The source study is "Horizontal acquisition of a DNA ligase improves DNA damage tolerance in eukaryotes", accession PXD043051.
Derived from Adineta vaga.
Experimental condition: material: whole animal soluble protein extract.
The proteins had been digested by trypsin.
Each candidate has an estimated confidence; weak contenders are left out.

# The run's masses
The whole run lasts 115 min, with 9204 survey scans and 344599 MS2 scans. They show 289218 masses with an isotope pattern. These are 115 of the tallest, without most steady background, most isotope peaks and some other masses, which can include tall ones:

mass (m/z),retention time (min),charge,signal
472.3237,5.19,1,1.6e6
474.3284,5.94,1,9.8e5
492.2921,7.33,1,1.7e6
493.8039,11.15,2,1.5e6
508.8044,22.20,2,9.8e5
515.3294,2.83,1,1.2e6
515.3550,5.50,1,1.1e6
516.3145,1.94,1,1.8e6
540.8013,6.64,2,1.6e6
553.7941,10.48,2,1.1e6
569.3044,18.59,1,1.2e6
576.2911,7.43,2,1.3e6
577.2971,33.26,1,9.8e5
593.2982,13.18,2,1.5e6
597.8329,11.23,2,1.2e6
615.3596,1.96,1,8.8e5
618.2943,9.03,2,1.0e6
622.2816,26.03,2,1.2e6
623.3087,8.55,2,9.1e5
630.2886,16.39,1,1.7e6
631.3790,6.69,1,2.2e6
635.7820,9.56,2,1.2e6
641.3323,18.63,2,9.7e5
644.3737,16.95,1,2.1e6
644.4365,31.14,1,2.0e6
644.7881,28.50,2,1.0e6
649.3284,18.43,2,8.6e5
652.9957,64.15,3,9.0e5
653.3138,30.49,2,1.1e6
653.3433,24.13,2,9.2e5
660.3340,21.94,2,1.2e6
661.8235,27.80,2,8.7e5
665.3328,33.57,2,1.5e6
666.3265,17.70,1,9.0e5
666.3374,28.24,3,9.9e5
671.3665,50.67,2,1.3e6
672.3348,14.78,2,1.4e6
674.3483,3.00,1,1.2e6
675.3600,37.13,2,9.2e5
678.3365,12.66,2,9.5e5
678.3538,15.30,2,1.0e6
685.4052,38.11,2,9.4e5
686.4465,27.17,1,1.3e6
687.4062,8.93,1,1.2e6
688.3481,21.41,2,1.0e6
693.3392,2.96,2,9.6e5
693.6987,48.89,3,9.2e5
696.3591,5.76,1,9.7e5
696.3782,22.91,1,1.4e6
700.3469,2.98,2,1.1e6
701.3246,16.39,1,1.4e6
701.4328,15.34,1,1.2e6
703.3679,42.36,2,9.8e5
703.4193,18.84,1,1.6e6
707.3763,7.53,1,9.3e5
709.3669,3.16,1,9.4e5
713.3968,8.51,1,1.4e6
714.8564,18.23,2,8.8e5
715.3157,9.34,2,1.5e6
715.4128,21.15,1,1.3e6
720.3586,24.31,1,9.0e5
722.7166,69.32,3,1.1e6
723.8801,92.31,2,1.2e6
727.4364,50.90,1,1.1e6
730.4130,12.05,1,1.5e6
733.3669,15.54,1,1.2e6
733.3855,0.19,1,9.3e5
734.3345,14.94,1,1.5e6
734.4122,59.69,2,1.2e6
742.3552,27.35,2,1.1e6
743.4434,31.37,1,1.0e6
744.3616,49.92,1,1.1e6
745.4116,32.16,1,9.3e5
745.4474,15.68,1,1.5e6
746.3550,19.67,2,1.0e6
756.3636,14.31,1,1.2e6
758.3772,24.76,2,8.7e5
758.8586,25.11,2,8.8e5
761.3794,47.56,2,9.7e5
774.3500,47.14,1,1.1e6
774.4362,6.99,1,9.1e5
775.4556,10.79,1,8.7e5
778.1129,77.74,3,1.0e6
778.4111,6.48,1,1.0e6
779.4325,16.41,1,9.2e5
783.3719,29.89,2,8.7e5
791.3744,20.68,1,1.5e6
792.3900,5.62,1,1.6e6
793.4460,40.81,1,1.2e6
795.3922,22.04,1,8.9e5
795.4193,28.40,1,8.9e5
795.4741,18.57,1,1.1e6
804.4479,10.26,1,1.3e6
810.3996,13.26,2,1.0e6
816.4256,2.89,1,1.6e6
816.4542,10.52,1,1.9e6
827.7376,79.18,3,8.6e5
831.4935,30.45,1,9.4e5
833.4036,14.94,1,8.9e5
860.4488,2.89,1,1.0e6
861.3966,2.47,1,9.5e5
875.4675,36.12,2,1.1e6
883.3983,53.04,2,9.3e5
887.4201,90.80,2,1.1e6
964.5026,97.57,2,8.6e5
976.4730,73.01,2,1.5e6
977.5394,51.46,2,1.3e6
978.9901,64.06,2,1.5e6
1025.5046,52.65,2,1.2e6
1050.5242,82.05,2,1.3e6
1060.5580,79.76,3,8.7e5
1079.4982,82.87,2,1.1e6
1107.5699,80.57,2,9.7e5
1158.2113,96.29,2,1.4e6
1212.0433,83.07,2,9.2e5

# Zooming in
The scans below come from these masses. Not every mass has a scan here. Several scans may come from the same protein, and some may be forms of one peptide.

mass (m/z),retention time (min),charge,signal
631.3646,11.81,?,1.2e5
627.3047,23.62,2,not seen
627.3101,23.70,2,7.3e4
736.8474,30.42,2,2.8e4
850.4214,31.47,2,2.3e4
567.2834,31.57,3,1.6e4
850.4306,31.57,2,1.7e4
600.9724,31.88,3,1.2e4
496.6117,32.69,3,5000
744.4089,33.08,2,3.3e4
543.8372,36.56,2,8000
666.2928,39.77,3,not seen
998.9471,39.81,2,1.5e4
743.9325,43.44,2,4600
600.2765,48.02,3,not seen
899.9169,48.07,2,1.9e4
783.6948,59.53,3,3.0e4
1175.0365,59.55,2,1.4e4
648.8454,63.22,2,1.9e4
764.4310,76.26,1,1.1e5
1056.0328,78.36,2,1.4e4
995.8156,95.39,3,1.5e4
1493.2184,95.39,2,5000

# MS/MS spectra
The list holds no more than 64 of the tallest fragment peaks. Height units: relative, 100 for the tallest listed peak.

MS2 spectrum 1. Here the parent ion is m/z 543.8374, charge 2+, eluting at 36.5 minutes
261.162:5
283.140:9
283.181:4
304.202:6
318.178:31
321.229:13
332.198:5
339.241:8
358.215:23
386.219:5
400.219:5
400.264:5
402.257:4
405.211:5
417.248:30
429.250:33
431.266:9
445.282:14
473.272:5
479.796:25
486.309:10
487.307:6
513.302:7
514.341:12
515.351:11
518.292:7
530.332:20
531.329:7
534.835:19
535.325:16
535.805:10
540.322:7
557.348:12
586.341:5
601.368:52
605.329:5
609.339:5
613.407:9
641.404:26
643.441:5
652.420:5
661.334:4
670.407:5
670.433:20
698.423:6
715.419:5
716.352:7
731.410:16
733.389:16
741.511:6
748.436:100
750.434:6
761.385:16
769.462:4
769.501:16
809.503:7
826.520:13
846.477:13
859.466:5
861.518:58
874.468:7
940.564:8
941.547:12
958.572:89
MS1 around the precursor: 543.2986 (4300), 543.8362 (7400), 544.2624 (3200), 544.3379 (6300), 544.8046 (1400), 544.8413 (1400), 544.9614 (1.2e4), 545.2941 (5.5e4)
Fragment matches: 318.178 [y3], 417.248 [y4], 530.332 [y5], 601.368 [y6], 748.436 [y7], 861.518 [y8], 431.266 [y8^2+], 958.572 [y9], 479.796 [y9^2+], 339.241 [b3], 486.309 [b4], 557.348 [b5], 670.433 [b6], 769.501 [b7], 826.520 [b8], 940.564 [b9], 400.219 [y4-NH3], 513.302 [y5-NH3], 731.410 [y7-NH3], 941.547 [y9-NH3], 321.229 [b3-H2O], 540.322 [b5-NH3], 652.420 [b6-H2O], 809.503 [b8-NH3], 741.511 [a7], 534.835 [prec-H2O^2+], 535.325 [prec-NH3^2+], 261.162 [internal-LF], 332.198 [internal-LFA], 358.215 [internal-PLF], 429.250 [internal-PLFA], 445.282 [internal-LFAL], 641.404 [internal-PLFALV]
Potential peptides:
1. KPLFALVGNK (confidence 0.99)
Source protein: Uncharacterized protein (EDS130_LOCUS32190, A0A815FX19, Adineta ricciae)

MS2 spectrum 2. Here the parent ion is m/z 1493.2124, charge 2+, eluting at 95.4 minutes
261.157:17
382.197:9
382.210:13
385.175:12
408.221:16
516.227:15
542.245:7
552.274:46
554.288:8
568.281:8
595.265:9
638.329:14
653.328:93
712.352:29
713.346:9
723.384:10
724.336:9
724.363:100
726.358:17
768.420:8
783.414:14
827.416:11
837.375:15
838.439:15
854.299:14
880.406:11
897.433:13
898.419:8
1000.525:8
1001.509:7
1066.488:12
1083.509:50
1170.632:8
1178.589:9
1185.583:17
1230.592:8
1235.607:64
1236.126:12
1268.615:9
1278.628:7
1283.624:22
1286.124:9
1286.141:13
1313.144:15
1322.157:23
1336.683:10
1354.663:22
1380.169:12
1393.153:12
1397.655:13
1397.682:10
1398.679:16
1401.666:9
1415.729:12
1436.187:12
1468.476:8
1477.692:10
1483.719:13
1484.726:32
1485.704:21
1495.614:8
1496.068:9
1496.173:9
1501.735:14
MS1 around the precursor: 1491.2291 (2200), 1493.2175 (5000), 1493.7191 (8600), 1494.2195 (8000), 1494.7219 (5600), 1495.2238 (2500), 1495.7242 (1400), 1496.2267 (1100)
Fragment matches: 261.157 [y3], 408.221 [y4], 552.274 [y6], 653.328 [y7], 724.363 [y8], 1000.525 [y10], 1185.583 [y12], 1397.682 [y14], 1484.726 [y15], 1235.607 [y24^2+], 1286.124 [y25^2+], 516.227 [b5], 712.352 [b7], 897.433 [b9], 1083.509 [b10], 1283.624 [b12], 1354.663 [b13], 1501.735 [b14], 1178.589 [y23-NH3^2+], 1313.144 [y26-NH3^2+], 595.265 [b6-H2O], 880.406 [b9-NH3], 1066.488 [b10-NH3], 1483.719 [b14-H2O], 382.210 [internal-PVNA], 1398.679 [y14 isotope]
Potential peptides:
1. DIDATPVNAWSLAFSPDGQYIATGSFGGK (confidence 0.99)
Source protein: EML-like second beta-propeller domain-containing protein (EDS130_LOCUS2306, A0A813PDY5, Adineta ricciae)

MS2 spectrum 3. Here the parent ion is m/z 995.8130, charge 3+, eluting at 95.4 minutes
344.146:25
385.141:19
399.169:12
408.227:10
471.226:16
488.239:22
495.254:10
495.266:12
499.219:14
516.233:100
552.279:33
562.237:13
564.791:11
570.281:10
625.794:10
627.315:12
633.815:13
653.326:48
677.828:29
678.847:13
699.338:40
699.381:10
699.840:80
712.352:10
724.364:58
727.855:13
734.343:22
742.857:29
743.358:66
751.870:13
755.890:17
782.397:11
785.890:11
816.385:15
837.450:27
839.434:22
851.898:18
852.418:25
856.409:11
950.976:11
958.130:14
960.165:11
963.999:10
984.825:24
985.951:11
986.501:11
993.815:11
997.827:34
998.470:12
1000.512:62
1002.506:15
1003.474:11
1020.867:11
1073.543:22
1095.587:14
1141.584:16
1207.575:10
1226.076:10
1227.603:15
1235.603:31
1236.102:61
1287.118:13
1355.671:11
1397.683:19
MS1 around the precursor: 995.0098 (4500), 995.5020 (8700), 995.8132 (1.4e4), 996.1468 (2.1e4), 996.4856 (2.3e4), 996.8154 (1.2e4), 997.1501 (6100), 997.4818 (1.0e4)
Same neutral mass as scan 2, at another charge and at about the same time. Recurring here: scan 2's b7, y4, y6, y7, y8, y10, y14 and y24^2+.
Fragment matches: 408.227 [y4], 495.254 [y5], 552.279 [y6], 653.326 [y7], 724.364 [y8], 837.450 [y9], 1000.512 [y10], 564.791 [y11^2+], 1397.683 [y14], 699.338 [y14^2+], 742.857 [y15^2+], 816.385 [y16^2+], 851.898 [y17^2+], 1235.603 [y24^2+], 344.146 [b3], 516.233 [b5], 712.352 [b7], 734.343 [y15-NH3^2+], 488.239 [a5], 1236.102 [y24^2+ isotope]
Potential peptides:
1. DIDATPVNAWSLAFSPDGQYIATGSFGGK (confidence 0.99)
Source protein: EML-like second beta-propeller domain-containing protein (EDS130_LOCUS2306, A0A813PDY5, Adineta ricciae)

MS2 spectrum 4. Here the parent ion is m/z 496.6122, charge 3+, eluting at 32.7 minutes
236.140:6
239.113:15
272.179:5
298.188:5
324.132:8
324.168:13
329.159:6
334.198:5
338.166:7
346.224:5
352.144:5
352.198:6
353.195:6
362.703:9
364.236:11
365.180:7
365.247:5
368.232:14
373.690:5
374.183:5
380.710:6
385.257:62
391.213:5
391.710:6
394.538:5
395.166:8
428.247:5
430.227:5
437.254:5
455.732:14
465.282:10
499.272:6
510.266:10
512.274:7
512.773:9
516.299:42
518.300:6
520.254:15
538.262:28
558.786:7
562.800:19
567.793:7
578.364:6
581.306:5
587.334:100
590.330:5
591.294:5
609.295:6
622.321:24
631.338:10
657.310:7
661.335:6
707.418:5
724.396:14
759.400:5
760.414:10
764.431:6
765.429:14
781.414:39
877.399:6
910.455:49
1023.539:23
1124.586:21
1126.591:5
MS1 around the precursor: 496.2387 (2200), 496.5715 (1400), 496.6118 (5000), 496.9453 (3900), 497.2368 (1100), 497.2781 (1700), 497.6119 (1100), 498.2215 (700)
Fragment matches: 385.257 [y3], 516.299 [y4], 587.334 [y5], 724.396 [y6], 362.703 [y6^2+], 781.414 [y7], 391.213 [y7^2+], 910.455 [y8], 455.732 [y8^2+], 1023.539 [y9], 512.274 [y9^2+], 1124.586 [y10], 562.800 [y10^2+], 631.338 [y11^2+], 364.236 [b3], 465.282 [b4], 578.364 [b5], 707.418 [b6], 764.431 [b7], 368.232 [y3-NH3], 499.272 [y4-NH3], 622.321 [y11-H2O^2+], 346.224 [b3-H2O], 239.113 [internal-HT], 324.132 [internal-EGH], 352.198 [internal-LHT], 395.166 [internal-EGHA]
Potential peptides:
1. LLHTIEGHAMPIR (confidence 0.99)
Source protein: EML-like second beta-propeller domain-containing protein (EDS130_LOCUS2306, A0A813PDY5, Adineta ricciae)

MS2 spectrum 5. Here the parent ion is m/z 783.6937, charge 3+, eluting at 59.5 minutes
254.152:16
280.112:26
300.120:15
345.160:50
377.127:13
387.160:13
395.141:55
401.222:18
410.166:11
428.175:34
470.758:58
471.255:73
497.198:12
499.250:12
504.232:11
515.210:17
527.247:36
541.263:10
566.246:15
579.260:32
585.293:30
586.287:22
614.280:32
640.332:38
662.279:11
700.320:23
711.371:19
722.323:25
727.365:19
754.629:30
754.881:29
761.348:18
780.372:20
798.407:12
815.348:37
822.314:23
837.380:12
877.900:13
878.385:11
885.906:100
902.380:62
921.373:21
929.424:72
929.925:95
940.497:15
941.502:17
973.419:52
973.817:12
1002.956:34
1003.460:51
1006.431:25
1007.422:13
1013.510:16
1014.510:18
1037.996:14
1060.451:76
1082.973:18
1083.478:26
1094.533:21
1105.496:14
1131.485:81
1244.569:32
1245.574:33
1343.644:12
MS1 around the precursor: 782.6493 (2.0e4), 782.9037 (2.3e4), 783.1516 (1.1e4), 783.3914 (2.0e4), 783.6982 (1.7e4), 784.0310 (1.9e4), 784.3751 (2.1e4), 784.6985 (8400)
Fragment matches: 585.293 [y4], 700.320 [y5], 815.348 [y6], 902.380 [y7], 973.419 [y8], 1060.451 [y9], 1131.485 [y10], 566.246 [y10^2+], 1244.569 [y11], 1343.644 [y12], 837.380 [y15^2+], 885.906 [y16^2+], 929.424 [y17^2+], 1002.956 [y18^2+], 1082.973 [y19^2+], 722.323 [y19^3+], 345.160 [b3], 579.260 [b5], 1006.431 [b9], 1105.496 [b10], 614.280 [y11-NH3^2+], 300.120 [internal-SPD], 377.127 [internal-C[Carbamidomethyl]FS-H2O], 395.141 [internal-C[Carbamidomethyl]FS], 428.175 [internal-PDSQ], 527.247 [internal-PDSQV], 640.332 [internal-PDSQVL], 929.925 [y17^2+ isotope], 1003.460 [y18^2+ isotope], 1083.478 [y19^2+ isotope], 1245.574 [y11 isotope]
Potential peptides:
1. ALC[Carbamidomethyl]FSPDSQVLASASDDC[Carbamidomethyl]HIR (confidence 0.99)
Source protein: a variant or close relative of EML-like second beta-propeller domain-containing protein (EDS130_LOCUS2306, A0A813PDY5, Adineta ricciae)

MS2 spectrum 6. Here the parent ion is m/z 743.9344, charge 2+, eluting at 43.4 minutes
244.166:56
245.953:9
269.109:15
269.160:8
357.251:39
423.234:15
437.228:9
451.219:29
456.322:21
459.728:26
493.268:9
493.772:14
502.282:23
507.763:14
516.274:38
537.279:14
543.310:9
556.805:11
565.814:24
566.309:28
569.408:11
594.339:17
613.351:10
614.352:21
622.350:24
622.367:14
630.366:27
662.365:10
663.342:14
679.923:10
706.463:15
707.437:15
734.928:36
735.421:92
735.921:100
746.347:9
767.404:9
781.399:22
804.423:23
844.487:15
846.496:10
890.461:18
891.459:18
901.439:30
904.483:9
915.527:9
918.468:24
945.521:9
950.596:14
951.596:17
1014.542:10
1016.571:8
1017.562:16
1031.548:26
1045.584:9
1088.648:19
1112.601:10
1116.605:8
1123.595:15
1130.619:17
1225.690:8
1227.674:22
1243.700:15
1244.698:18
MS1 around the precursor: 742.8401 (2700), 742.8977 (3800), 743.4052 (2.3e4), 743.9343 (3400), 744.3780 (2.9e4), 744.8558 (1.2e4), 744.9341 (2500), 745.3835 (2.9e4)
Fragment matches: 244.166 [y2], 357.251 [y3], 456.322 [y4], 569.408 [y5], 706.463 [y6], 950.596 [y8], 630.366 [y11^2+], 537.279 [b5], 781.399 [b7], 918.468 [b8], 459.728 [b8^2+], 1031.548 [b9], 516.274 [b9^2+], 1130.619 [b10], 565.814 [b10^2+], 1243.700 [b11], 622.350 [b11^2+], 901.439 [b8-NH3], 451.219 [b8-NH3^2+], 507.763 [b9-NH3^2+], 1112.601 [b10-H2O], 556.805 [b10-H2O^2+], 1225.690 [b11-H2O], 613.351 [b11-H2O^2+], 662.365 [b12-NH3^2+], 734.928 [prec-H2O^2+], 735.421 [prec-NH3^2+], 269.109 [internal-MH], 423.234 [internal-TAHL], 735.921 [prec-NH3^2+ isotope], 951.596 [y8 isotope], 1244.698 [b11 isotope]
Potential peptides:
1. QVTAHLMHIVLPK (confidence 0.99)
Source protein: Uncharacterized protein (EDS130_LOCUS32190, A0A815FX19, Adineta ricciae)

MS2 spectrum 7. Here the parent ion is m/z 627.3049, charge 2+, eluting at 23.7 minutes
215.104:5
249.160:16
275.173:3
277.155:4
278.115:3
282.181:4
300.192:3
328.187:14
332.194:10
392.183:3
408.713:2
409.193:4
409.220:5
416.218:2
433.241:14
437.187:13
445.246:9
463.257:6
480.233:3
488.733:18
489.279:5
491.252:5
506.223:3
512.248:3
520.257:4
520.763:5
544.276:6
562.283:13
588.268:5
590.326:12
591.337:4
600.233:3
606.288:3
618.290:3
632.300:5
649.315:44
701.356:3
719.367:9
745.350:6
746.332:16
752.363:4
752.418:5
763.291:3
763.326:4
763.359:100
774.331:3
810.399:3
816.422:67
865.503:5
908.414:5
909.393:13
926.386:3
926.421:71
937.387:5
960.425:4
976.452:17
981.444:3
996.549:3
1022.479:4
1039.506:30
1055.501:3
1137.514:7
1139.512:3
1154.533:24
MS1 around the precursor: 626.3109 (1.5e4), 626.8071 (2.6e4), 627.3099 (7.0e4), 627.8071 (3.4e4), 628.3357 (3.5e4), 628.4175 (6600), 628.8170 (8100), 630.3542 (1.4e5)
Fragment matches: nothing assigned
Potential peptides: unidentified

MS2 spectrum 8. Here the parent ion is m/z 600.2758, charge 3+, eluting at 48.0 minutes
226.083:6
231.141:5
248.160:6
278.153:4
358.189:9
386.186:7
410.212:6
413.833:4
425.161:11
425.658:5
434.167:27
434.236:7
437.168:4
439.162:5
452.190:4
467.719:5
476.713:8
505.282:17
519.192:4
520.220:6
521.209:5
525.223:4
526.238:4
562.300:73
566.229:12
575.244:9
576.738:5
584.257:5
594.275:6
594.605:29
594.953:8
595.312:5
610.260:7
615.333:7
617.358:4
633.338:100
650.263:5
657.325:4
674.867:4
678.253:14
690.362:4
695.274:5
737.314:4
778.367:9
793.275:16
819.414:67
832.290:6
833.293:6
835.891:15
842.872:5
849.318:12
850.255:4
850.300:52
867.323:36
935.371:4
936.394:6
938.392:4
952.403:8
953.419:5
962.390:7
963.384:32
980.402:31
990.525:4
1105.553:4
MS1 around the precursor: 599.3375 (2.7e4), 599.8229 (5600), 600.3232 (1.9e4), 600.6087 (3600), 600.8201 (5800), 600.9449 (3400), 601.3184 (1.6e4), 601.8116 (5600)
Fragment matches: 248.160 [y2], 434.236 [y3], 505.282 [y4], 562.300 [y5], 633.338 [y6], 819.414 [y7], 410.212 [y7^2+], 778.367 [y14^2+], 835.891 [y15^2+], 566.229 [b5], 695.274 [b6], 867.323 [b8], 434.167 [b8^2+], 980.402 [b9], 615.333 [y6-H2O], 226.083 [b2-H2O], 678.253 [b6-NH3], 793.275 [b7-NH3], 849.318 [b8-H2O], 850.300 [b8-NH3], 425.161 [b8-H2O^2+], 425.658 [b8-NH3^2+], 962.390 [b9-H2O], 963.384 [b9-NH3], 575.244 [b10-NH3^2+], 610.260 [b11-H2O^2+], 594.275 [prec-H2O^3+], 594.605 [prec-NH3^3+], 452.190 [internal-NAHE]
Potential peptides:
1. QDNAHEDGIWAGAWTK (confidence 0.99)
Source protein: EML-like second beta-propeller domain-containing protein (EDS130_LOCUS2306, A0A813PDY5, Adineta ricciae)

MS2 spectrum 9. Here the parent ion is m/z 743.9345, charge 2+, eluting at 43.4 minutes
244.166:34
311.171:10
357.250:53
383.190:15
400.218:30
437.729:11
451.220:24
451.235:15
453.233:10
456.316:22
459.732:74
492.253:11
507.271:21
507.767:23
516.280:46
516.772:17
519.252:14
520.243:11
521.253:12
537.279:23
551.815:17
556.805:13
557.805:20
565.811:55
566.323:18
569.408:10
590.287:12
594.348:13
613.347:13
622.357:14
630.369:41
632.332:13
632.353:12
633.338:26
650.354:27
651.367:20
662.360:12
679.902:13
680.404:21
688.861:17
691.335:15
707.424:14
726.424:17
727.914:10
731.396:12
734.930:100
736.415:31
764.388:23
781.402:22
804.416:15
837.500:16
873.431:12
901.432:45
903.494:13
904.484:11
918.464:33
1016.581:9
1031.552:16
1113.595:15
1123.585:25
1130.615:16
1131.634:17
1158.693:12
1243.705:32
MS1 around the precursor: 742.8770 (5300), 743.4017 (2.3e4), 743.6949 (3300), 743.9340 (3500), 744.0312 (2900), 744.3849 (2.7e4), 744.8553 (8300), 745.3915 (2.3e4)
The same precursor as scan 6 and at about the same time. The peaks in common include scan 6's b10^2+, b11, b11^2+, y2, y3, y4, y5 and y11^2+.
Fragment matches: 244.166 [y2], 357.250 [y3], 456.316 [y4], 569.408 [y5], 837.500 [y7], 1158.693 [y10], 630.369 [y11^2+], 679.902 [y12^2+], 400.218 [b4], 537.279 [b5], 650.354 [b6], 781.402 [b7], 918.464 [b8], 459.732 [b8^2+], 1031.552 [b9], 516.280 [b9^2+], 1130.615 [b10], 565.811 [b10^2+], 1243.705 [b11], 622.357 [b11^2+], 311.171 [b3-H2O], 383.190 [b4-NH3], 520.243 [b5-NH3], 632.353 [b6-H2O], 633.338 [b6-NH3], 764.388 [b7-NH3], 901.432 [b8-NH3], 451.220 [b8-NH3^2+], 507.271 [b9-H2O^2+], 507.767 [b9-NH3^2+], 1113.595 [b10-NH3], 556.805 [b10-H2O^2+], 613.347 [b11-H2O^2+], 662.360 [b12-NH3^2+], 734.930 [prec-H2O^2+], 519.252 [internal-HLMH], 680.404 [y12^2+ isotope]
Potential peptides:
1. QVTAHLMHIVLPK (confidence 0.99)
Source protein: Uncharacterized protein (EDS130_LOCUS32190, A0A815FX19, Adineta ricciae)

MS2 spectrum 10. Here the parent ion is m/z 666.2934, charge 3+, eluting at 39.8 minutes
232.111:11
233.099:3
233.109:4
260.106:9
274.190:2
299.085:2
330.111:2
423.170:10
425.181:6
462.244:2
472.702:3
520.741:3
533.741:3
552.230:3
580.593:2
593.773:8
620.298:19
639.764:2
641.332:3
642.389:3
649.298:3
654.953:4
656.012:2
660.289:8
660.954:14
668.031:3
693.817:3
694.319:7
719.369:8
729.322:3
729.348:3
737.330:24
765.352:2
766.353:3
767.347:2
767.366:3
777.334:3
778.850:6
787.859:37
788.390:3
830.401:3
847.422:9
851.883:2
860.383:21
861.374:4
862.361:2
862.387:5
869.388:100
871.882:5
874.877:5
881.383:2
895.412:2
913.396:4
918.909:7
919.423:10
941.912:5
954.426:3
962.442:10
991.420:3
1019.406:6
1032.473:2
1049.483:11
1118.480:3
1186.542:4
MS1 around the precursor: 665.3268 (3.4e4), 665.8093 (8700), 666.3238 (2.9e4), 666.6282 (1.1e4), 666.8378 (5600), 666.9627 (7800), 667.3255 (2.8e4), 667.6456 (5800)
Fragment matches: 274.190 [y2], 620.298 [y4], 719.369 [y5], 847.422 [y6], 962.442 [y7], 1049.483 [y8], 1186.542 [y9], 593.773 [y9^2+], 693.817 [y11^2+], 737.330 [y12^2+], 787.859 [y13^2+], 869.388 [y14^2+], 918.909 [y15^2+], 260.106 [b2], 423.170 [b3], 639.764 [b11^2+], 862.361 [b14^2+], 830.401 [y6-NH3], 1032.473 [y8-NH3], 649.298 [y10-H2O^2+], 778.850 [y13-H2O^2+], 860.383 [y14-H2O^2+], 232.111 [a2], 660.289 [prec-H2O^3+], 425.181 [internal-SAEH]
Potential peptides:
1. C[Carbamidomethyl]VYTSAEHSDQVWC[Carbamidomethyl]VR (confidence 0.99)
Source protein: EML-like second beta-propeller domain-containing protein (EDS130_LOCUS2306, A0A813PDY5, Adineta ricciae)

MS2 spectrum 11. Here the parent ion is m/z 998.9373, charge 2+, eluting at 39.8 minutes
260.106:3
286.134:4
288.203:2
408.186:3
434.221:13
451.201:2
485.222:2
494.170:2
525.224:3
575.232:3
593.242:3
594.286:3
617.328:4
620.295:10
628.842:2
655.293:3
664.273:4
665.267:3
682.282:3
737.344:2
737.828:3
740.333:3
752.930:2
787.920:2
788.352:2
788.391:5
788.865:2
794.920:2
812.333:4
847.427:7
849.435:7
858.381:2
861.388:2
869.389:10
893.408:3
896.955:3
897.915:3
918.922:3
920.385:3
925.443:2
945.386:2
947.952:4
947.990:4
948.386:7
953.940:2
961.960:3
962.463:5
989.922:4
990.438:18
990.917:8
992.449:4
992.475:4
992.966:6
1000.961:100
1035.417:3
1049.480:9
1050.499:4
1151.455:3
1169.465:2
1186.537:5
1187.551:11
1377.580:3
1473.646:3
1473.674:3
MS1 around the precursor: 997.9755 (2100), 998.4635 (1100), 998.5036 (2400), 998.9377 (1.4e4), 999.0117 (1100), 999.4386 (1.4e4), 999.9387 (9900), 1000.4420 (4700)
The same neutral mass as scan 10, at another charge and at about the same time. The peaks in common include scan 10's y4, y6, y7, y8, y9, y12^2+, y14^2+ and y15^2+.
Fragment matches: 434.221 [y3], 620.295 [y4], 847.427 [y6], 962.463 [y7], 1049.480 [y8], 1186.537 [y9], 1473.646 [y12], 737.344 [y12^2+], 869.389 [y14^2+], 918.922 [y15^2+], 260.106 [b2], 682.282 [b6], 948.386 [b8], 1035.417 [b9], 1377.580 [b12], 593.242 [b5-H2O], 664.273 [b6-H2O], 989.922 [prec-H2O^2+], 990.438 [prec-NH3^2+]
Potential peptides:
1. C[Carbamidomethyl]VYTSAEHSDQVWC[Carbamidomethyl]VR (confidence 0.99)
Source protein: EML-like second beta-propeller domain-containing protein (EDS130_LOCUS2306, A0A813PDY5, Adineta ricciae)

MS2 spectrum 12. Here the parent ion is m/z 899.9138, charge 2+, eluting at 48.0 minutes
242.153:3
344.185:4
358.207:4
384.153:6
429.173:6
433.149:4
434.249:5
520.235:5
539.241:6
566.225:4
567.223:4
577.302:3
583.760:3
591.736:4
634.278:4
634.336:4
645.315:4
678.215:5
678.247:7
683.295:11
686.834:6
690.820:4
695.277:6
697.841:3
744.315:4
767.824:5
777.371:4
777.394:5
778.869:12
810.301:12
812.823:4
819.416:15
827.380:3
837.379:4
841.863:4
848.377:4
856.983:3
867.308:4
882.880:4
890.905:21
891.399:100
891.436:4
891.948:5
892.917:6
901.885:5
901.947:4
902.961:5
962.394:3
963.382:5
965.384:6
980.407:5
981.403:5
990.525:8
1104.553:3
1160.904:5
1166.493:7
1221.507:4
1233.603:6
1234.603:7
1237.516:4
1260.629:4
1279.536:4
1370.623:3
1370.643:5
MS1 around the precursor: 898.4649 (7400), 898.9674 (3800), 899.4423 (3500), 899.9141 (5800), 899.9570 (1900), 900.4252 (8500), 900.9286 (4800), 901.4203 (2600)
The same neutral mass as scan 8, at another charge and at about the same time. Recurring here: that scan's b5, b6, b8, b9 and y7.
Fragment matches: 819.416 [y7], 1104.553 [y10], 1233.603 [y11], 1370.643 [y12], 429.173 [b4], 566.225 [b5], 695.277 [b6], 810.301 [b7], 867.308 [b8], 980.407 [b9], 1166.493 [b10], 1237.516 [b11], 683.295 [b13^2+], 827.380 [y15-NH3^2+], 678.247 [b6-NH3], 962.394 [b9-H2O], 963.382 [b9-NH3], 767.824 [b14-NH3^2+], 890.905 [prec-H2O^2+], 891.399 [prec-NH3^2+], 981.403 [b9 isotope], 1234.603 [y11 isotope]
Potential peptides:
1. QDNAHEDGIWAGAWTK (confidence 0.99)
Source protein: EML-like second beta-propeller domain-containing protein (EDS130_LOCUS2306, A0A813PDY5, Adineta ricciae)

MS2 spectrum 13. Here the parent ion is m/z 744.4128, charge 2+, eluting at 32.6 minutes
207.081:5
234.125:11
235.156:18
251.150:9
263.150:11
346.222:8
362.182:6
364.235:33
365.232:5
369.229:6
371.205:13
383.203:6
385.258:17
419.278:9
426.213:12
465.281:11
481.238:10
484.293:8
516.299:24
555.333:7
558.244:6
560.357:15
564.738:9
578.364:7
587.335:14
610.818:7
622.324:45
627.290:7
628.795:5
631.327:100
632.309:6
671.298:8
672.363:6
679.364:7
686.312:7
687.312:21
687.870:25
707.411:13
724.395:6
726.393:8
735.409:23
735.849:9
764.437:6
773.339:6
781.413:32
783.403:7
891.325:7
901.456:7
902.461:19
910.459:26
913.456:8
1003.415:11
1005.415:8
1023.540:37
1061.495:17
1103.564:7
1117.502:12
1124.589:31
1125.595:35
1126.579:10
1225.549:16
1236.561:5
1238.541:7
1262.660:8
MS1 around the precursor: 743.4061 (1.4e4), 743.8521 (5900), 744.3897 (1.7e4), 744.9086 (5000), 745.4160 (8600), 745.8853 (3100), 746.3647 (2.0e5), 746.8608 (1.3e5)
Same neutral mass as scan 4, at another charge and at about the same time. Shared peaks include scan 4's y4, y5, y6, y7, y8, y9, y10 and y11^2+.
Fragment matches: 385.258 [y3], 516.299 [y4], 587.335 [y5], 724.395 [y6], 781.413 [y7], 910.459 [y8], 1023.540 [y9], 1124.589 [y10], 631.327 [y11^2+], 687.870 [y12^2+], 364.235 [b3], 465.281 [b4], 578.364 [b5], 707.411 [b6], 764.437 [b7], 1103.564 [b10], 622.324 [y11-H2O^2+], 679.364 [y12-NH3^2+], 346.222 [b3-H2O], 560.357 [b5-H2O], 735.409 [prec-H2O^2+], 251.150 [internal-LH], 481.238 [internal-HTIE], 1125.595 [y10 isotope]
Potential peptides:
1. LLHTIEGHAMPIR (confidence 0.99)
Source protein: EML-like second beta-propeller domain-containing protein (EDS130_LOCUS2306, A0A813PDY5, Adineta ricciae)

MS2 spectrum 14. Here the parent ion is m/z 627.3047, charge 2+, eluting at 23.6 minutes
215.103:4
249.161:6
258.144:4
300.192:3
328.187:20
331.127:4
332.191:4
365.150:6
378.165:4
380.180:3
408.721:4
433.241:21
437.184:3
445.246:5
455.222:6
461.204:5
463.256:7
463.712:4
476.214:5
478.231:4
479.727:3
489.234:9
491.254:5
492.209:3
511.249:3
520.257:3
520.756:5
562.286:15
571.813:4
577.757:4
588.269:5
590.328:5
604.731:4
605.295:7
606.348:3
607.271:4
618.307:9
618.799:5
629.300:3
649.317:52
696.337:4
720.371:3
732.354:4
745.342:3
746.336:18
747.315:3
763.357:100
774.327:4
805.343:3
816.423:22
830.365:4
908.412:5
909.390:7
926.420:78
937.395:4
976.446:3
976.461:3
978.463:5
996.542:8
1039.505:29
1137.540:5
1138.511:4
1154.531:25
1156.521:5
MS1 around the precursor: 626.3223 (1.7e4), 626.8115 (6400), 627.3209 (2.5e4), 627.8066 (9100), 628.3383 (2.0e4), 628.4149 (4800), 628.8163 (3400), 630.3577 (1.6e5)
Fragment matches: 332.191 [y3], 562.286 [y5], 649.317 [y6], 763.357 [y7], 926.420 [y8], 463.712 [y8^2+], 1039.505 [y9], 520.257 [y9^2+], 1154.531 [y10], 215.103 [b2], 328.187 [b3], 491.254 [b4], 605.295 [b5], 258.144 [y2-NH3], 745.342 [y7-H2O], 746.336 [y7-NH3], 908.412 [y8-H2O], 909.390 [y8-NH3], 511.249 [y9-H2O^2+], 588.269 [b5-NH3], 300.192 [a3], 463.256 [a4], 618.307 [prec-H2O^2+], 618.799 [prec-NH3^2+], 478.231 [internal-LYNS]
Potential peptides:
1. VDLYNSE[Methyl]SGQK (confidence 0.30)
Source protein: EML-like second beta-propeller domain-containing protein (EDS130_LOCUS2306, A0A813PDY5, Adineta ricciae), if the peptide is right

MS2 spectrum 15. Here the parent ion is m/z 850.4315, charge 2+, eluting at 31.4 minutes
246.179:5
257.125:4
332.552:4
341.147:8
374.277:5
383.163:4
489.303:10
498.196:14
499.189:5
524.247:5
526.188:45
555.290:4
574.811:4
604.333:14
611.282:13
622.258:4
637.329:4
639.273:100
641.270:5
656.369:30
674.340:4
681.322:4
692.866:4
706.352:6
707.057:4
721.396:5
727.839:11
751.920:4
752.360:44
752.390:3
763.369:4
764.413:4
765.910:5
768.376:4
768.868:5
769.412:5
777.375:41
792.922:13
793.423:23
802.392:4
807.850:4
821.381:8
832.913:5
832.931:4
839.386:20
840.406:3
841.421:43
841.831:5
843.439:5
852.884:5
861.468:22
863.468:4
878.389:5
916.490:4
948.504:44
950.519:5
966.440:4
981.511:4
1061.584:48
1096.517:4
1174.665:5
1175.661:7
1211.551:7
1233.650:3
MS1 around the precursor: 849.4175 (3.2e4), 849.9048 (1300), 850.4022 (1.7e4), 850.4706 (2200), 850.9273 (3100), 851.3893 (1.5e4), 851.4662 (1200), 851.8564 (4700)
Fragment matches: 246.179 [y2], 374.277 [y3], 489.303 [y4], 604.333 [y5], 861.468 [y8], 948.504 [y9], 1061.584 [y10], 1174.665 [y11], 656.369 [y12^2+], 764.413 [y14^2+], 792.922 [y15^2+], 526.188 [b5], 639.273 [b6], 752.360 [b7], 839.386 [b8], 1096.517 [b11], 1211.551 [b12], 727.839 [b14^2+], 777.375 [b15^2+], 821.381 [b8-H2O], 878.389 [b9-H2O], 768.376 [b15-H2O^2+], 768.868 [b15-NH3^2+], 498.196 [a5], 611.282 [a6], 841.421 [prec-H2O^2+], 793.423 [y15^2+ isotope], 1175.661 [y11 isotope]
Potential peptides:
1. DGSEHIISGSIDDKVK (confidence 0.99)
Source protein: EML-like second beta-propeller domain-containing protein (EDS130_LOCUS2306, A0A813PDY5, Adineta ricciae)

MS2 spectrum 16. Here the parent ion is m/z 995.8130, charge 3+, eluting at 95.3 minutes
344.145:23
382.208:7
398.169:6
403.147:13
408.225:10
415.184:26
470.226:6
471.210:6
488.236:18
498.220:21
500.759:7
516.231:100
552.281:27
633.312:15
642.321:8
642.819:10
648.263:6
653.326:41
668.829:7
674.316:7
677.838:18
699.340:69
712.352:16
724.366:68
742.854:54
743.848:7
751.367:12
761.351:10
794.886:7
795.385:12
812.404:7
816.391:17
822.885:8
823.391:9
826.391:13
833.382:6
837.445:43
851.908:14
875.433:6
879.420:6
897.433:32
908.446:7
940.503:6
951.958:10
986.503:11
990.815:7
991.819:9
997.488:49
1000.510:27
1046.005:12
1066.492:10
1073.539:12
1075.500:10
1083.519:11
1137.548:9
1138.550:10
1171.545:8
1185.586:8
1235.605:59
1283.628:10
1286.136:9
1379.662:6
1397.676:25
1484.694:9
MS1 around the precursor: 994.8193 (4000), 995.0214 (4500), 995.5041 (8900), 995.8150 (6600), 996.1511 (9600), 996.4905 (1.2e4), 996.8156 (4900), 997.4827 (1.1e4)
The same precursor as scan 3 and at about the same time. The peaks in common include scan 3's y9, y10, y14, y14^2+, y15^2+, y16^2+, y17^2+ and y24^2+.
Fragment matches: 408.225 [y4], 552.281 [y6], 653.326 [y7], 724.366 [y8], 837.445 [y9], 1000.510 [y10], 500.759 [y10^2+], 1185.586 [y12], 1397.676 [y14], 699.340 [y14^2+], 1484.694 [y15], 742.854 [y15^2+], 816.391 [y16^2+], 851.908 [y17^2+], 908.446 [y18^2+], 951.958 [y19^2+], 1137.548 [y22^2+], 1235.605 [y24^2+], 1286.136 [y25^2+], 344.145 [b3], 415.184 [b4], 516.231 [b5], 712.352 [b7], 826.391 [b8], 897.433 [b9], 1083.519 [b10], 1283.628 [b12], 1379.662 [y14-H2O], 498.220 [b5-H2O], 879.420 [b9-H2O], 1066.492 [b10-NH3], 488.236 [a5], 382.208 [internal-PVNA], 398.169 [internal-PDGQ], 674.316 [internal-PDGQYI]
Potential peptides:
1. DIDATPVNAWSLAFSPDGQYIATGSFGGK (confidence 0.99)
Source protein: EML-like second beta-propeller domain-containing protein (EDS130_LOCUS2306, A0A813PDY5, Adineta ricciae)

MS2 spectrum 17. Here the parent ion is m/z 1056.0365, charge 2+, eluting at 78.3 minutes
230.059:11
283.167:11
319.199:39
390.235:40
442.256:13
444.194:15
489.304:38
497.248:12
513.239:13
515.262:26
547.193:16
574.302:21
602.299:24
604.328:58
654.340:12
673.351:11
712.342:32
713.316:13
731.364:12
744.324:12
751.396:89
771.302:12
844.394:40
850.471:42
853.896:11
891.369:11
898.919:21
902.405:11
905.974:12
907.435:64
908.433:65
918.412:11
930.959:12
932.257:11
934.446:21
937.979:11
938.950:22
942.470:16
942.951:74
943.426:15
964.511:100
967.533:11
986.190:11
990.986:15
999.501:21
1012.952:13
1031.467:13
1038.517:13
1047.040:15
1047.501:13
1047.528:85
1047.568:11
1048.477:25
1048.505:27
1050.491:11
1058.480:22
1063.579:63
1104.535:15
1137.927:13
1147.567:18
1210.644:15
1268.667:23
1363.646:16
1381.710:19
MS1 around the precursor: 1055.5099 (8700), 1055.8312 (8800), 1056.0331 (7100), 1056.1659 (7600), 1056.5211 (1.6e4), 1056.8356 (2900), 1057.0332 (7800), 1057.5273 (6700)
Fragment matches: 850.471 [y8], 964.511 [y9], 1063.579 [y10], 1210.644 [y11], 1381.710 [y13], 907.435 [y17^2+], 942.951 [y18^2+], 999.501 [y19^2+], 515.262 [b5], 602.299 [b6], 844.394 [b8], 1048.477 [b10], 1147.567 [b11], 898.919 [y17-NH3^2+], 934.446 [y18-NH3^2+], 990.986 [y19-NH3^2+], 497.248 [b5-H2O], 712.342 [b7-H2O], 713.316 [b7-NH3], 1031.467 [b10-NH3], 574.302 [a6], 1047.040 [prec-H2O^2+], 1047.528 [prec-NH3^2+]
Potential peptides:
1. LLAC[Carbamidomethyl]GSQNGFVNIFDVATGK (confidence 0.99)
Source protein: a variant or close relative of EML-like second beta-propeller domain-containing protein (EDS130_LOCUS2306, A0A813PDY5, Adineta ricciae)

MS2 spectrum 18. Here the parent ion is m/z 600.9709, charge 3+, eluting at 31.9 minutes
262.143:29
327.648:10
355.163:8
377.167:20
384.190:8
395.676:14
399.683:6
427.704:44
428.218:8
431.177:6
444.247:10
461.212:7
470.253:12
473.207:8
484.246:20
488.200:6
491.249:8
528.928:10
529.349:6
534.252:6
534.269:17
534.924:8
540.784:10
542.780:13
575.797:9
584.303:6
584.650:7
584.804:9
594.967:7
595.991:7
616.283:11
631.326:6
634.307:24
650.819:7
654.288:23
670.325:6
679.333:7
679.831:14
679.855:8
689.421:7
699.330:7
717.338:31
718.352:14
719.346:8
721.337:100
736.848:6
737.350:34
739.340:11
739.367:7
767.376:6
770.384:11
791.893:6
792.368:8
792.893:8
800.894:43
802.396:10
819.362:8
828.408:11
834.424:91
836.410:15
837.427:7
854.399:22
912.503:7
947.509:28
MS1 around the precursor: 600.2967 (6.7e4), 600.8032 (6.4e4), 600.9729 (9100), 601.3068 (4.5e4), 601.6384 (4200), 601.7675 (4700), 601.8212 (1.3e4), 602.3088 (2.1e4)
Fragment matches: 262.143 [y2], 377.167 [y3], 634.307 [y6], 721.337 [y7], 834.424 [y8], 947.509 [y9], 542.780 [y10^2+], 650.819 [y12^2+], 679.333 [y13^2+], 736.848 [y14^2+], 800.894 [y15^2+], 444.247 [b4], 717.338 [b7], 854.399 [b8], 427.704 [b8^2+], 484.246 [b9^2+], 540.784 [b10^2+], 584.303 [b11^2+], 770.384 [b15^2+], 616.283 [y6-H2O], 534.269 [y10-NH3^2+], 670.325 [y13-H2O^2+], 791.893 [y15-H2O^2+], 792.368 [y15-NH3^2+], 699.330 [b7-H2O], 575.797 [b11-NH3^2+], 594.967 [prec-H2O^3+], 431.177 [internal-SIDD]
Potential peptides:
1. SLKDGSEHIISGSIDDK (confidence 0.99)
Source protein: EML-like second beta-propeller domain-containing protein (EDS130_LOCUS2306, A0A813PDY5, Adineta ricciae)

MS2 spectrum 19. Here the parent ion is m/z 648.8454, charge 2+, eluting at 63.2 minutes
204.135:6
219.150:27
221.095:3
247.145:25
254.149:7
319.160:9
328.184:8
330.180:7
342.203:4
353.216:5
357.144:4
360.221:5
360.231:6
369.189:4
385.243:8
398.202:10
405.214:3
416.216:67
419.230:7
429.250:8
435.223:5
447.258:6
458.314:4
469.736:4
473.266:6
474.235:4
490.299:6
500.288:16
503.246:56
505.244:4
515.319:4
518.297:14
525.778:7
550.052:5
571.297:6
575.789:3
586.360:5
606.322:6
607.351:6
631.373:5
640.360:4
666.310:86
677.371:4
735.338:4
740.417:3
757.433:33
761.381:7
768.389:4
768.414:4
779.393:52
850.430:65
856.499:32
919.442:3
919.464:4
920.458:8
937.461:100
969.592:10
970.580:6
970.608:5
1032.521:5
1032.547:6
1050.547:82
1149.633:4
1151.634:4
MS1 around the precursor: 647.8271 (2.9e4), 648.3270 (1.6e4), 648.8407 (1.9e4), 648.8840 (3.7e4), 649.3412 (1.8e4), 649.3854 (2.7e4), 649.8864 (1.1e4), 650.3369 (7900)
Fragment matches: 204.135 [y2], 319.160 [y3], 416.216 [y4], 503.246 [y5], 666.310 [y6], 779.393 [y7], 850.430 [y8], 937.461 [y9], 1050.547 [y10], 525.778 [y10^2+], 247.145 [b2], 360.231 [b3], 447.258 [b4], 518.297 [b5], 631.373 [b6], 398.202 [y4-H2O], 761.381 [y7-H2O], 919.442 [y9-H2O], 1032.547 [y10-H2O], 429.250 [b4-H2O], 500.288 [b5-H2O], 219.150 [a2], 490.299 [a5], 385.243 [internal-LSAI], 435.223 [internal-SAIY]
Potential peptides:
1. FVLSAIYSPDGK (confidence 0.99)
Source protein: EML-like second beta-propeller domain-containing protein (EDS130_LOCUS2306, A0A813PDY5, Adineta ricciae)

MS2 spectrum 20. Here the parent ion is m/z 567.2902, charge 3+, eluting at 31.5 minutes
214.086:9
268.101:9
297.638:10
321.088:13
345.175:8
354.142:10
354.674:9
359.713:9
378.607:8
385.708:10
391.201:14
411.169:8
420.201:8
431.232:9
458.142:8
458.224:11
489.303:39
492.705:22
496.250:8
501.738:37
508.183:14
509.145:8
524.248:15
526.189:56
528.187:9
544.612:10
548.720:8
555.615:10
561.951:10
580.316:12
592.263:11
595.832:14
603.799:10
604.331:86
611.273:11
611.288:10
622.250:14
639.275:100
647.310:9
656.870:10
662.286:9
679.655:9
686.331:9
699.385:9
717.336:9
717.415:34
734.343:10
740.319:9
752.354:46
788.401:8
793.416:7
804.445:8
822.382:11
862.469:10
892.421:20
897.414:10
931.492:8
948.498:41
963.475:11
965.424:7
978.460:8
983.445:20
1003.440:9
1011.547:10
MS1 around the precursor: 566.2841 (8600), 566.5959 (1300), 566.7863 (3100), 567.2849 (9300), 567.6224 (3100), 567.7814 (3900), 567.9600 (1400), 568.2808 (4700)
Same neutral mass as scan 15, in a different charge state and at about the same time. Recurring here: that scan's b5, b6, b7, y4, y5 and y9.
Fragment matches: 489.303 [y4], 604.331 [y5], 717.415 [y6], 804.445 [y7], 948.498 [y9], 526.189 [b5], 639.275 [b6], 752.354 [b7], 420.201 [b8^2+], 983.445 [b10], 508.183 [b5-H2O], 734.343 [b7-H2O], 965.424 [b10-H2O], 345.175 [internal-ISGS], 354.142 [internal-SEH], 458.224 [internal-DDKV]
Potential peptides:
1. DGSEHIISGSIDDKVK (confidence 0.99)
Source protein: EML-like second beta-propeller domain-containing protein (EDS130_LOCUS2306, A0A813PDY5, Adineta ricciae)

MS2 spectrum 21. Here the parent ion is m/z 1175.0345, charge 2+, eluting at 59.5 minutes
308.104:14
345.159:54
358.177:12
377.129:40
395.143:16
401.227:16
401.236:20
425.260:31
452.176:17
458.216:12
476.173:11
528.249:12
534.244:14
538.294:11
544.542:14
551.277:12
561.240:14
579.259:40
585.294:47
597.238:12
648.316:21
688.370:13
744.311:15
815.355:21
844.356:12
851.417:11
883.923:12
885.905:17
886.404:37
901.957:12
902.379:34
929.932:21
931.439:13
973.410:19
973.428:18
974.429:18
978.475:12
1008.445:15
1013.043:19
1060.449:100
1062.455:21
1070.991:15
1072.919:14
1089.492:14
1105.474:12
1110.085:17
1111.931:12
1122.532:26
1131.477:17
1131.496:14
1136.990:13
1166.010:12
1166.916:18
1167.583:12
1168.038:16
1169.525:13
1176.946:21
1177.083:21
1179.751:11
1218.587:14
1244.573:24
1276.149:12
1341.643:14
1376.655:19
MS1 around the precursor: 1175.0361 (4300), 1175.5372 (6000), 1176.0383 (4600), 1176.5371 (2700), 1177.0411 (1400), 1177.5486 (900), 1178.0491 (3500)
Same neutral mass as scan 5, at another charge and at about the same time. Shared peaks include that scan's y4, y6, y7, y8, y9, y10, y11 and y16^2+.
Fragment matches: 425.260 [y3], 585.294 [y4], 815.355 [y6], 902.379 [y7], 973.410 [y8], 1060.449 [y9], 1131.477 [y10], 1244.573 [y11], 885.905 [y16^2+], 345.159 [b3], 579.259 [b5], 1218.587 [b11], 1376.655 [b13], 561.240 [b5-H2O], 1166.010 [prec-H2O^2+]
Potential peptides:
1. ALC[Carbamidomethyl]FSPDSQVLASASDDC[Carbamidomethyl]HIR (confidence 0.99)
Source protein: a variant or close relative of EML-like second beta-propeller domain-containing protein (EDS130_LOCUS2306, A0A813PDY5, Adineta ricciae)

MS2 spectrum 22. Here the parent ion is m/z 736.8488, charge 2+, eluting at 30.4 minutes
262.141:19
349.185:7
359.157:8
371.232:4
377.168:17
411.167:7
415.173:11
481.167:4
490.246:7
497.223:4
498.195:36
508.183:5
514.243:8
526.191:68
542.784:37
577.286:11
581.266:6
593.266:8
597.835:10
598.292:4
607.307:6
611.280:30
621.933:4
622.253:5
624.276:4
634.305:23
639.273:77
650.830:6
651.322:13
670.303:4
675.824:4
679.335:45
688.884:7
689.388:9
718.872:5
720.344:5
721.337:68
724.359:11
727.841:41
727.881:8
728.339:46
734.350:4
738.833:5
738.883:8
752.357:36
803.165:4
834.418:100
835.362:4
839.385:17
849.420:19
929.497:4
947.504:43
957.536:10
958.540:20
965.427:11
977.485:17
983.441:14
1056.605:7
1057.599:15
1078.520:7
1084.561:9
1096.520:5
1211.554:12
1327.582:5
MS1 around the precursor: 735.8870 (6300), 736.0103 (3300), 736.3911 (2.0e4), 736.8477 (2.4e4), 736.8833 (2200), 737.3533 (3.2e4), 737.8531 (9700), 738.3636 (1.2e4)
Against scan 15, the neutral mass is about 227.17 Da lighter. The peaks in common include scan 15's b5, b6, b7, b8, b11 and b12. Shifted by that mass: that scan's y4 to 262.141 (y2 here), y5 to 377.168 (y3 here), y8 to 634.305 (y6 here), y9 to 721.337 (y7 here), y10 to 834.418 (y8 here).
Fragment matches: 262.141 [y2], 377.168 [y3], 490.246 [y4], 577.286 [y5], 634.305 [y6], 721.337 [y7], 834.418 [y8], 947.504 [y9], 1084.561 [y10], 542.784 [y10^2+], 607.307 [y11^2+], 650.830 [y12^2+], 679.335 [y13^2+], 526.191 [b5], 639.273 [b6], 752.357 [b7], 839.385 [b8], 983.441 [b10], 1096.520 [b11], 1211.554 [b12], 359.157 [y3-H2O], 929.497 [y9-H2O], 598.292 [y11-H2O^2+], 508.183 [b5-H2O], 734.350 [b7-H2O], 965.427 [b10-H2O], 1078.520 [b11-H2O], 498.195 [a5], 611.280 [a6], 724.359 [a7], 727.841 [prec-H2O^2+], 728.339 [prec-NH3^2+]
Potential peptides:
1. DGSEHIISGSIDDK (confidence 0.99)
Source protein: EML-like second beta-propeller domain-containing protein (EDS130_LOCUS2306, A0A813PDY5, Adineta ricciae)

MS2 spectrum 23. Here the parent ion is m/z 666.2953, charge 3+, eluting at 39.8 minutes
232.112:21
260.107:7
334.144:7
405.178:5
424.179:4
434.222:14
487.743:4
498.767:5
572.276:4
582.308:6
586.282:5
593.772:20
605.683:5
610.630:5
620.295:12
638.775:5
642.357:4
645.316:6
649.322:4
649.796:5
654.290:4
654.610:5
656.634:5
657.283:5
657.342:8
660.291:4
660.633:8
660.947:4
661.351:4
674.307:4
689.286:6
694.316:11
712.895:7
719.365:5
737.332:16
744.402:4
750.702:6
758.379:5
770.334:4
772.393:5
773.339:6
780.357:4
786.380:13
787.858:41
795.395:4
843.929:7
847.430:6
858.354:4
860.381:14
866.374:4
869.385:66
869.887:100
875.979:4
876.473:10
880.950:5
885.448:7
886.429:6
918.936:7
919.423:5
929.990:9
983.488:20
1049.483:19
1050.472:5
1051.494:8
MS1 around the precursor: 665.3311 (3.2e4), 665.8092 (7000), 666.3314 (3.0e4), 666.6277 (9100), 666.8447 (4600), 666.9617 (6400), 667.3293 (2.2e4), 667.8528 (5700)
The same neutral mass as scan 11, at another charge and at about the same time. Recurring here: that scan's b2, y3, y4, y6, y8, y12^2+, y14^2+ and y15^2+.
Fragment matches: 434.222 [y3], 620.295 [y4], 719.365 [y5], 847.430 [y6], 1049.483 [y8], 593.772 [y9^2+], 737.332 [y12^2+], 787.858 [y13^2+], 869.385 [y14^2+], 918.936 [y15^2+], 260.107 [b2], 689.286 [b12^2+], 649.796 [y10-NH3^2+], 860.381 [y14-H2O^2+], 773.339 [b13-H2O^2+], 232.112 [a2], 660.291 [prec-H2O^3+], 869.887 [y14^2+ isotope]
Potential peptides:
1. C[Carbamidomethyl]VYTSAEHSDQVWC[Carbamidomethyl]VR (confidence 0.99)
Source protein: EML-like second beta-propeller domain-containing protein (EDS130_LOCUS2306, A0A813PDY5, Adineta ricciae)

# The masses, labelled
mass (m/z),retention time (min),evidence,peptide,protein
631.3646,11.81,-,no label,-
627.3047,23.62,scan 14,VDLYNSE[Methyl]SGQK (only a guess),"EML-like second beta-propeller domain-containing protein (A0A813PDY5), if the peptide is right"
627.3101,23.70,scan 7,no label,-
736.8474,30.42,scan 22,DGSEHIISGSIDDK,EML-like second beta-propeller domain-containing protein (A0A813PDY5)
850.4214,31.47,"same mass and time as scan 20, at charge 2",DGSEHIISGSIDDKVK,EML-like second beta-propeller domain-containing protein (A0A813PDY5)
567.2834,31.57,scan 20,DGSEHIISGSIDDKVK,EML-like second beta-propeller domain-containing protein (A0A813PDY5)
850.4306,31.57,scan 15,DGSEHIISGSIDDKVK,EML-like second beta-propeller domain-containing protein (A0A813PDY5)
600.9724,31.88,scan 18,SLKDGSEHIISGSIDDK,EML-like second beta-propeller domain-containing protein (A0A813PDY5)
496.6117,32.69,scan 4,LLHTIEGHAMPIR,EML-like second beta-propeller domain-containing protein (A0A813PDY5)
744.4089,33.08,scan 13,LLHTIEGHAMPIR,EML-like second beta-propeller domain-containing protein (A0A813PDY5)
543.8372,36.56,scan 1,KPLFALVGNK,Uncharacterized protein (A0A815FX19)
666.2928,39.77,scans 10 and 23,C[Carbamidomethyl]VYTSAEHSDQVWC[Carbamidomethyl]VR,EML-like second beta-propeller domain-containing protein (A0A813PDY5)
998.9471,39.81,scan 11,C[Carbamidomethyl]VYTSAEHSDQVWC[Carbamidomethyl]VR,EML-like second beta-propeller domain-containing protein (A0A813PDY5)
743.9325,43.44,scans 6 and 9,QVTAHLMHIVLPK,Uncharacterized protein (A0A815FX19)
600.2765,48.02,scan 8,QDNAHEDGIWAGAWTK,EML-like second beta-propeller domain-containing protein (A0A813PDY5)
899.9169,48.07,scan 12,QDNAHEDGIWAGAWTK,EML-like second beta-propeller domain-containing protein (A0A813PDY5)
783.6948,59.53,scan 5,ALC[Carbamidomethyl]FSPDSQVLASASDDC[Carbamidomethyl]HIR,a variant or close relative of EML-like second beta-propeller domain-containing protein (A0A813PDY5)
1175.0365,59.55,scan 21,ALC[Carbamidomethyl]FSPDSQVLASASDDC[Carbamidomethyl]HIR,a variant or close relative of EML-like second beta-propeller domain-containing protein (A0A813PDY5)
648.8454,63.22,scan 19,FVLSAIYSPDGK,EML-like second beta-propeller domain-containing protein (A0A813PDY5)
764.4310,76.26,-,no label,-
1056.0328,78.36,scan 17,LLAC[Carbamidomethyl]GSQNGFVNIFDVATGK,a variant or close relative of EML-like second beta-propeller domain-containing protein (A0A813PDY5)
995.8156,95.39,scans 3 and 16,DIDATPVNAWSLAFSPDGQYIATGSFGGK,EML-like second beta-propeller domain-containing protein (A0A813PDY5)
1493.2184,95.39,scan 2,DIDATPVNAWSLAFSPDGQYIATGSFGGK,EML-like second beta-propeller domain-containing protein (A0A813PDY5)

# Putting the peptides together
- Scans 1, 6 and 9: 2 peptides of Uncharacterized protein (EDS130_LOCUS32190, A0A815FX19, Adineta ricciae). These scans cover residues 119-128 and 170-182 of its 224 residues.
- Scans 2, 3, 4, 5, 8, 10, 11, 12, 13, 15, 16, 17, 18, 19, 20, 21, 22 and 23: 10 peptides of EML-like second beta-propeller domain-containing protein (EDS130_LOCUS2306, A0A813PDY5, Adineta ricciae) or of its close relatives. Scan 14 may belong here too.